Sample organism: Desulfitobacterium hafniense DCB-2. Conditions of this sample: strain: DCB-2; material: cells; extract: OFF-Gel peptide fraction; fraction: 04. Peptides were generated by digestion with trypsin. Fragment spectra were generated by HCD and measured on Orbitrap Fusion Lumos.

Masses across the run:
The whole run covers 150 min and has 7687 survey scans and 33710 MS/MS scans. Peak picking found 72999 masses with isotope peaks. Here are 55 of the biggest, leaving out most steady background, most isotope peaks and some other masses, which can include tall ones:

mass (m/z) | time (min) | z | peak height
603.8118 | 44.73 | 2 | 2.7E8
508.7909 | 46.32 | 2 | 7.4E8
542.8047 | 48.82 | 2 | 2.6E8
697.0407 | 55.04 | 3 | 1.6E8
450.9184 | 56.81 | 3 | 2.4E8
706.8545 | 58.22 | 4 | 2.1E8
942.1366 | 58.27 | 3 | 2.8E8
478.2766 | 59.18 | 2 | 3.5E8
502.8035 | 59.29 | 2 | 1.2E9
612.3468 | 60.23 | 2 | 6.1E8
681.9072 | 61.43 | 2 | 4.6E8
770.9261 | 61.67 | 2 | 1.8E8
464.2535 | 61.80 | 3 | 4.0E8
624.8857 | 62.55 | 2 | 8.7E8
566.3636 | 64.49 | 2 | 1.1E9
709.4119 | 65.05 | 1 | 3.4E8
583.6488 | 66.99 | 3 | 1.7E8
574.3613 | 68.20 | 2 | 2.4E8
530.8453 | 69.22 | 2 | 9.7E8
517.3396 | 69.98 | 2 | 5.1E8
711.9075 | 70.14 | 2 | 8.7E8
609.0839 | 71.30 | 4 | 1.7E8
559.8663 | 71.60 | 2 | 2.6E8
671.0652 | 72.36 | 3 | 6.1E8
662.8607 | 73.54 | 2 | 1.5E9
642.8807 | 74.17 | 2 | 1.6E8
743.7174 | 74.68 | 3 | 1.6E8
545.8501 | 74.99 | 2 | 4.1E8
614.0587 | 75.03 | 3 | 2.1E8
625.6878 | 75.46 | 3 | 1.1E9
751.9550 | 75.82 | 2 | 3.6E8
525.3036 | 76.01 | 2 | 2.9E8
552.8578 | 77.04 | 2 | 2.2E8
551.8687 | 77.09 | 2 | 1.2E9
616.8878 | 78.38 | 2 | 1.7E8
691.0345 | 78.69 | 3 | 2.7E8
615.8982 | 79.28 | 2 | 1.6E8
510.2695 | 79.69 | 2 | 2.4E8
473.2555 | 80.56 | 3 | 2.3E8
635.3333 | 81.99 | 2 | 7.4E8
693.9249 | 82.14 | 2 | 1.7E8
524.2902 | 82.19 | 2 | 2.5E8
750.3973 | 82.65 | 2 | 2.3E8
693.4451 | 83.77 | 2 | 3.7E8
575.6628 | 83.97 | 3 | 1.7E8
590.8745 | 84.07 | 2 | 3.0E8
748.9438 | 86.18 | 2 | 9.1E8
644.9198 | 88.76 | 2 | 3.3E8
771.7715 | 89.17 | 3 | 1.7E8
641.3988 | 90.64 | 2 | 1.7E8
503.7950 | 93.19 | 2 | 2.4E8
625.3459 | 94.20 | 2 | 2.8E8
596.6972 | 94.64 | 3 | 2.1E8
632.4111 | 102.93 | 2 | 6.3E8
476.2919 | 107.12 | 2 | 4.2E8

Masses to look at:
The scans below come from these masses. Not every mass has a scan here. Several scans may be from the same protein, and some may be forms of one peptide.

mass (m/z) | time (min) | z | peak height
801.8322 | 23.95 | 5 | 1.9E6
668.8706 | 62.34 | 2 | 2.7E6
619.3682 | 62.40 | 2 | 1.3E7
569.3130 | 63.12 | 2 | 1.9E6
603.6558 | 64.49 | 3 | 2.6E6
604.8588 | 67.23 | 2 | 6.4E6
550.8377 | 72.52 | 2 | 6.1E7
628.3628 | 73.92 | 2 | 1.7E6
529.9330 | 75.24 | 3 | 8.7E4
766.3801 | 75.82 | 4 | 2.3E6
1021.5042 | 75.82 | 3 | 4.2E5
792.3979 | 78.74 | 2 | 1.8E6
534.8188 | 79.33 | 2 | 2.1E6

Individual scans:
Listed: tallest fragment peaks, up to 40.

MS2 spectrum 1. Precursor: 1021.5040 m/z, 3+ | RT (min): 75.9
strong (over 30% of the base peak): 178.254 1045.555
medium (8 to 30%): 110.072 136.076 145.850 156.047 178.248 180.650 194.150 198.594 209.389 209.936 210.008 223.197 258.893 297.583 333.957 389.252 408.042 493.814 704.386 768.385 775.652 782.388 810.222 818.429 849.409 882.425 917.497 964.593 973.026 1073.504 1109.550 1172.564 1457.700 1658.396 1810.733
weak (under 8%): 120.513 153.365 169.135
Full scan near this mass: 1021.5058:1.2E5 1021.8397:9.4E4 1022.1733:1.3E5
Assigned peaks: immonium H 110.07 | immonium Y 136.08 | y3 389.25 | b4-CH4SO 704.39 | b4 768.39 | b5-CH4SO 818.43 | y8 849.41 | b5 882.43 | b6-CH4SO 917.50 | b7-CH4SO 1045.56 | y10 1073.50 | b7 1109.55 | y11 1172.56 | y14 1457.70
First choice: [TMT6plex]-M[Oxidation]YVENVQPVYHAVDVHSSNGSDLTR, probability 90%
Source protein: Radical SAM domain protein (Dhaf_4172, B8FTT8)

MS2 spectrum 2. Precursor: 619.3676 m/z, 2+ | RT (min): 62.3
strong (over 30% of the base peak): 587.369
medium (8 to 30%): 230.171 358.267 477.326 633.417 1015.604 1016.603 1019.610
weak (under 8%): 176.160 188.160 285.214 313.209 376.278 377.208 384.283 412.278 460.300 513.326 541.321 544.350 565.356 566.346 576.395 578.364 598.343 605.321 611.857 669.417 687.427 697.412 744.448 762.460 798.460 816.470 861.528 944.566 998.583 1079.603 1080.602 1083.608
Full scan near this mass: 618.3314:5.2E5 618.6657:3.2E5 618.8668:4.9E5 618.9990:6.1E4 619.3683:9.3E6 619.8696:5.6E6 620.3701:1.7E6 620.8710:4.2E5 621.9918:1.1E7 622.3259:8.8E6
Assigned peaks: tag ion 230.17 | y1-H2O 358.27 | y1 376.28 | b1 377.21 | y3 576.40 | prec-CH4SO(2+) 587.37 | b4-CH4SO 598.34 | b6-CH4SO 798.46 | y6 861.53
First choice: [TMT6plex]-M[Oxidation]GDLISK[TMT6plex], probability 25%; something else, probability 75%
Source protein: Transcriptional regulator, TetR family (Dhaf_1709, B8FPU1), if the peptide is right

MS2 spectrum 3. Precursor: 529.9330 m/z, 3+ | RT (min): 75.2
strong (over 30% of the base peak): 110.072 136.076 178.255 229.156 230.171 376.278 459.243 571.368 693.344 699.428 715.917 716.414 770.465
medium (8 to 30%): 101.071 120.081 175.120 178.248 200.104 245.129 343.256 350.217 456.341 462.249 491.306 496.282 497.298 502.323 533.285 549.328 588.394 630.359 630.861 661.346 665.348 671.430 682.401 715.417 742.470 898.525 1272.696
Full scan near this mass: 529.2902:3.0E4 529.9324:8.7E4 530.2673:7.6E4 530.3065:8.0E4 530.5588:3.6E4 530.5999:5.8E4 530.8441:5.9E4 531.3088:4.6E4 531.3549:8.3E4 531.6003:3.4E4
Assigned peaks: immonium Q 101.07 | immonium Y 136.08 | y1 175.12 | tag ion 230.17 | b2 459.24 | y3 462.25 | y4 533.29 | y5 661.35 | a4 665.35 | b4 693.34
First choice: [TMT6plex]-NDAYYAQAPW[Trp->Kynurenin]R, probability 90%
Source protein: Oxidoreductase domain protein (Dhaf_4503, B8FWK6)

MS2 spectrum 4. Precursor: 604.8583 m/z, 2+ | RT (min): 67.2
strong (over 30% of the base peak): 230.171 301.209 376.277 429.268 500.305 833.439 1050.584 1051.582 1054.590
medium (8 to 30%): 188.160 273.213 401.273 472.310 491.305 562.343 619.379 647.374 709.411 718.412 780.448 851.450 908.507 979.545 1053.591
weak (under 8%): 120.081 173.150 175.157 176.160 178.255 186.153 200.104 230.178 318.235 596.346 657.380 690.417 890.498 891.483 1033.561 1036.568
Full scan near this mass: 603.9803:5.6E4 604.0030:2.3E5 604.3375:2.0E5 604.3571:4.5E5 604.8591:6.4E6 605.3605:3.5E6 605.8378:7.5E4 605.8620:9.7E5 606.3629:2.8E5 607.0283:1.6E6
Assigned peaks: immonium F 120.08 | internal QA 200.10 | tag ion 230.17 | a1 273.21 | b1 301.21 | y1 376.28 | a2 401.27 | b2 429.27 | a3 472.31 | y2 491.31 | b3 500.31 | y3 562.34 | prec-NH3(2+) 596.35 | a4 619.38 | b4 647.37 | a5 690.42 | y4 709.41 | b5 718.41 | y5 780.45 | b6 833.44 | y6-H2O 890.50 | y6-NH3 891.48 | y6 908.51
First choice: [TMT6plex]-AQAFADK[TMT6plex], probability 99%
Source protein: Oxidoreductase domain protein (Dhaf_4503, B8FWK6)

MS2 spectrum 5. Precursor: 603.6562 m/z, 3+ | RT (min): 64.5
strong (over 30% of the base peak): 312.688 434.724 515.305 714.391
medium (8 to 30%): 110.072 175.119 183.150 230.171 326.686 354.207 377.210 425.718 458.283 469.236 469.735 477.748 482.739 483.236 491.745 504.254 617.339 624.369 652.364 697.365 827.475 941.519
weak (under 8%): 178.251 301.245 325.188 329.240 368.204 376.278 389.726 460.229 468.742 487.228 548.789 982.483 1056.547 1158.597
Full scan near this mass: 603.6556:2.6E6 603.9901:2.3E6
Assigned peaks: immonium H 110.07 | y1 175.12 | tag ion 230.17 | a1 301.25 | internal NLP 325.19 | b4(2+) 326.69 | b1 329.24 | b5-H2O(2+) 368.20 | b5(2+) 377.21 | b6-H2O(2+) 425.72 | b6(2+) 434.72 | b2 458.28 | b7-H2O(2+) 482.74 | b7-NH3(2+) 483.24 | y4-NH3 487.23 | b7(2+) 491.75 | y4 504.25 | b3 515.31 | y5 617.34 | a4 624.37 | b4 652.36 | y6-NH3 697.37 | y6 714.39 | y7 827.48 | y8 941.52 | b7 982.48 | y9 1056.55
First choice: [TMT6plex]-VEGHTDNLPINTNR, probability 99%
Source protein: OmpA/MotB domain protein (Dhaf_4200, B8FTW5)

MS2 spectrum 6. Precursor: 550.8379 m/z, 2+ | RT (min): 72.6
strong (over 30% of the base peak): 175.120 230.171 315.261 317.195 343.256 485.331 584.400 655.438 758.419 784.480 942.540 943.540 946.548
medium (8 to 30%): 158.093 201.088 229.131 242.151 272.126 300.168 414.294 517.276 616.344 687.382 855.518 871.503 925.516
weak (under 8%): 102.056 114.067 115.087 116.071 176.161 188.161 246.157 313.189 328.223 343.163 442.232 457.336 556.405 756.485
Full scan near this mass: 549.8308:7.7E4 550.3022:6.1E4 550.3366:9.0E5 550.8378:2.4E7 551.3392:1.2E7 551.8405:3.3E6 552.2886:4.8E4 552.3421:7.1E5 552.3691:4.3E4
Assigned peaks: immonium E 102.06 | y1-NH3 158.09 | y1 175.12 | internal AE 201.09 | y2-NH3 229.13 | tag ion 230.17 | internal AAV 242.15 | y2 246.16 | internal AEA 272.13 | y3-NH3 300.17 | internal AAVA 313.19 | a1 315.26 | y3 317.20 | internal AEAA 343.16 | b1 343.26 | b2 414.29 | a3 457.34 | b3 485.33 | y5 517.28 | a4 556.41 | b4 584.40 | y6 616.34 | b5 655.44 | y7 687.38 | a6 756.49 | y8 758.42 | b6 784.48 | b7 855.52
First choice: [TMT6plex]-IAAVAEAAR, probability 99%
Source protein: Large ribosomal subunit protein uL18 (rplR, B8G1Y2)

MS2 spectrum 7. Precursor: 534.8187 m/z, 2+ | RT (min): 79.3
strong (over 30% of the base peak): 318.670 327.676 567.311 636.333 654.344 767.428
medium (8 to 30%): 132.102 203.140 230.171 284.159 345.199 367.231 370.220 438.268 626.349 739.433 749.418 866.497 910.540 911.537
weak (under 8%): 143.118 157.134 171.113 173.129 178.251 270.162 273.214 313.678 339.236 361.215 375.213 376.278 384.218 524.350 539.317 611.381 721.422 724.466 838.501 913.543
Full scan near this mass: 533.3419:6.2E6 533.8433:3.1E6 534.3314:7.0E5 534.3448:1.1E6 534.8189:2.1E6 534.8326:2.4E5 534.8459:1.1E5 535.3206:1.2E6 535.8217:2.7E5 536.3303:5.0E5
Assigned peaks: y1 132.10 | internal VA-CO 143.12 | internal VA 171.11 | y2 203.14 | tag ion 230.17 | b4-H2O(2+) 318.67 | b4(2+) 327.68 | a1 339.24 | b1 367.23 | b5-H2O(2+) 375.21 | b5(2+) 384.22 | b2 438.27 | a3 539.32 | b3 567.31 | a4 626.35 | b4-H2O 636.33 | b4 654.34 | a5 739.43 | b5-H2O 749.42 | b5 767.43 | a6 838.50 | b6 866.50
First choice: [TMT6plex]-HAESIVAL, probability 99%
Source protein: Oxidoreductase domain protein (Dhaf_4503, B8FWK6)

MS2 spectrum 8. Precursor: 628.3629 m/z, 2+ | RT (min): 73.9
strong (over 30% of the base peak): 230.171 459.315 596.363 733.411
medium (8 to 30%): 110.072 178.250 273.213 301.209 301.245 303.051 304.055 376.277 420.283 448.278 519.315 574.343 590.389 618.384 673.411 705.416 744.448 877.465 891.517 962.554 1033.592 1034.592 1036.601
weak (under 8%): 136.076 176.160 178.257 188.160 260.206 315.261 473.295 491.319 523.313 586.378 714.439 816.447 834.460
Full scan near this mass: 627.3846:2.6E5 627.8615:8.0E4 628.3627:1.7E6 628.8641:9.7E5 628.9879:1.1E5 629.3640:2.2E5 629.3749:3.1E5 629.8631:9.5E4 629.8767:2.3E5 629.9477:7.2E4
Assigned peaks: tag ion 230.17 | a1 273.21 | b1 301.21 | y1 376.28 | a2 420.28 | b2 448.28 | y2-CH4SO 459.32 | a3 491.32 | b3 519.32 | y2 523.31 | y3-CH4SO 574.34 | a4 590.39 | prec-CH4SO(2+) 596.36 | b4 618.38 | y4-CH4SO 673.41 | a5 705.42 | b5 733.41 | y5-CH4SO 744.45 | b6-CH4SO 816.45 | y6-CH4SO 891.52
First choice: [TMT6plex]-AFAVDM[Oxidation]K[TMT6plex], probability 99%
Source protein: Homocitrate synthase (Dhaf_1522, B8FP49)

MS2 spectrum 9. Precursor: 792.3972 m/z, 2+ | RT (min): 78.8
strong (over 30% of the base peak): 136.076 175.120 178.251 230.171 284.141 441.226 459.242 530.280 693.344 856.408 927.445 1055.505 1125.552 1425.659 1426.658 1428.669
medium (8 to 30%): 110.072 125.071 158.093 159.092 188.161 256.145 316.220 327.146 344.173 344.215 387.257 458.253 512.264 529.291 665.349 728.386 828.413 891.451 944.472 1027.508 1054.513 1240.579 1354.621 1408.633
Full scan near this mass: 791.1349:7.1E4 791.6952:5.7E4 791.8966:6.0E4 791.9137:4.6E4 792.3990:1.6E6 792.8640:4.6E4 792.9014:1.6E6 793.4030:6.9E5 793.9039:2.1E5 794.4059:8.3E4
Relative to scan 3, the neutral mass is about 4.00 Da lighter. Shared peaks include scan 3's b2, b4 and y1. Shifted by that mass: scan 3's y3 to 458.25, y4 to 529.29.
Assigned peaks: immonium Y 136.08 | y1-NH3 158.09 | immonium W 159.09 | y1 175.12 | tag ion 230.17 | internal PW-CO 256.15 | internal PW 284.14 | a1 316.22 | y2-NH3 344.17 | b1 344.22 | y3 458.25 | b2 459.24 | b3-H2O 512.26 | y4 529.29 | b3 530.28 | a4 665.35 | b4 693.34 | y6 728.39 | a5 828.41 | b5 856.41 | y7 891.45 | b6 927.45 | a7 1027.51 | y8 1054.51 | b7 1055.51 | y9 1125.55 | y10 1240.58
First choice: [TMT6plex]-NDAYYAQAPWR, probability 99%
Source protein: Oxidoreductase domain protein (Dhaf_4503, B8FWK6)

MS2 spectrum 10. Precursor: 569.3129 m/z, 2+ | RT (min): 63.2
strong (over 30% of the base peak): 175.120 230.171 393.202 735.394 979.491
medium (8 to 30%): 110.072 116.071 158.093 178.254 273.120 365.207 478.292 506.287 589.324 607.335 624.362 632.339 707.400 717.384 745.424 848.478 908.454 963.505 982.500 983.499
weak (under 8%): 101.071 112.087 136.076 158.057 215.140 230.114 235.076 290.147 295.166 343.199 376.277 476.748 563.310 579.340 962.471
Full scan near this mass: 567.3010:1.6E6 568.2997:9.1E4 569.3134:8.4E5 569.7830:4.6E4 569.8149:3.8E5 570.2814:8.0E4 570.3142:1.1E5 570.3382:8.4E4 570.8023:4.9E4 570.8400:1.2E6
Assigned peaks: immonium Q 101.07 | immonium R-NH3 112.09 | y1-NH3 158.09 | y1 175.12 | internal IT 215.14 | internal TQ 230.11 | tag ion 230.17 | y2-NH3 273.12 | y2 290.15 | internal ITQ 343.20 | a1 365.21 | b1 393.20 | a2 478.29 | b2 506.29 | a3 579.34 | b3-H2O 589.32 | b3 607.34 | y5 632.34 | a4 707.40 | b4-H2O 717.38 | b4 735.39 | y6 745.42 | b5 848.48 | b6 963.51
First choice: [TMT6plex]-M[Dioxidation]ITQIDR, probability 90%
Source protein: Large ribosomal subunit protein uL18 (rplR, B8G1Y2)

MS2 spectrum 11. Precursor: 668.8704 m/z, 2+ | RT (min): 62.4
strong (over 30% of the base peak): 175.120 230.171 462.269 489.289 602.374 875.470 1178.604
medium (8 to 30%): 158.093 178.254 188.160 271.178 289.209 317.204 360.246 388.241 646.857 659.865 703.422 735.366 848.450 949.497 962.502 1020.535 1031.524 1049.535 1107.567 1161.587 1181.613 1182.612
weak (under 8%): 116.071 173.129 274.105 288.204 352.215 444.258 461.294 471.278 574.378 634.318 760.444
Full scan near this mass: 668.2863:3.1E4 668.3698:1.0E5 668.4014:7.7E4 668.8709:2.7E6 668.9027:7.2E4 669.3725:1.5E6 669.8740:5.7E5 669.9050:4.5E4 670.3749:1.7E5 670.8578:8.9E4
Assigned peaks: y1-NH3 158.09 | y1 175.12 | tag ion 230.17 | y2-NH3 271.18 | internal TGD 274.11 | y2 288.20 | a1 289.21 | b1 317.20 | a2 360.25 | b2 388.24 | y4-H2O 444.26 | a3 461.29 | y4 462.27 | b3-H2O 471.28 | b3 489.29 | a4 574.38 | b4 602.37 | y6 634.32 | prec-H2O(2+) 659.87 | b5 703.42 | y7 735.37 | b6 760.44 | y8 848.45 | b7 875.47 | y9 949.50 | b8 962.50 | y10 1020.54 | b9-H2O 1031.52 | b9 1049.54
First choice: [TMT6plex]-SATLTGDSSIR, probability 99%
Source protein: 3-phosphoshikimate 1-carboxyvinyltransferase (aroA, B8G2R0)

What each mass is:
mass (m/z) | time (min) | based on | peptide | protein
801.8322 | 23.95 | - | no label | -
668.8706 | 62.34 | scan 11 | [TMT6plex]-SATLTGDSSIR | aroA
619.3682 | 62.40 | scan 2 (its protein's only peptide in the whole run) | [TMT6plex]-M[Oxidation]GDLISK[TMT6plex] (only a guess) | Transcriptional regulator, TetR family (B8FPU1), if the peptide is right (rests on one peptide)
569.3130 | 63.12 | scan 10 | [TMT6plex]-M[Dioxidation]ITQIDR | rplR
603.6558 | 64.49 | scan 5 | [TMT6plex]-VEGHTDNLPINTNR | OmpA/MotB domain protein (B8FTW5)
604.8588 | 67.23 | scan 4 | [TMT6plex]-AQAFADK[TMT6plex] | Oxidoreductase domain protein (B8FWK6)
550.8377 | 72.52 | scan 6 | [TMT6plex]-IAAVAEAAR | rplR
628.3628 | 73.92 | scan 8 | [TMT6plex]-AFAVDM[Oxidation]K[TMT6plex] | Homocitrate synthase (B8FP49)
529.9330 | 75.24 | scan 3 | [TMT6plex]-NDAYYAQAPW[Trp->Kynurenin]R | Oxidoreductase domain protein (B8FWK6)
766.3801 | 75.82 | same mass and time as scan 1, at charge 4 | [TMT6plex]-M[Oxidation]YVENVQPVYHAVDVHSSNGSDLTR | Radical SAM domain protein (B8FTT8)
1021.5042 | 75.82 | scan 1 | [TMT6plex]-M[Oxidation]YVENVQPVYHAVDVHSSNGSDLTR | Radical SAM domain protein (B8FTT8)
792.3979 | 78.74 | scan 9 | [TMT6plex]-NDAYYAQAPWR | Oxidoreductase domain protein (B8FWK6)
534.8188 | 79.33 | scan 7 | [TMT6plex]-HAESIVAL | Oxidoreductase domain protein (B8FWK6)

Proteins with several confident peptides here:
- Scans 3, 4, 7 and 9: 3 peptides of Oxidoreductase domain protein (Dhaf_4503, B8FWK6). These scans cover residues 19-26, 42-48 and 158-168 of its 345 residues.
- Scans 6 and 10: 2 peptides of Large ribosomal subunit protein uL18 (rplR, B8G1Y2). These scans cover residues 1-7 and 108-116 of its 122 residues.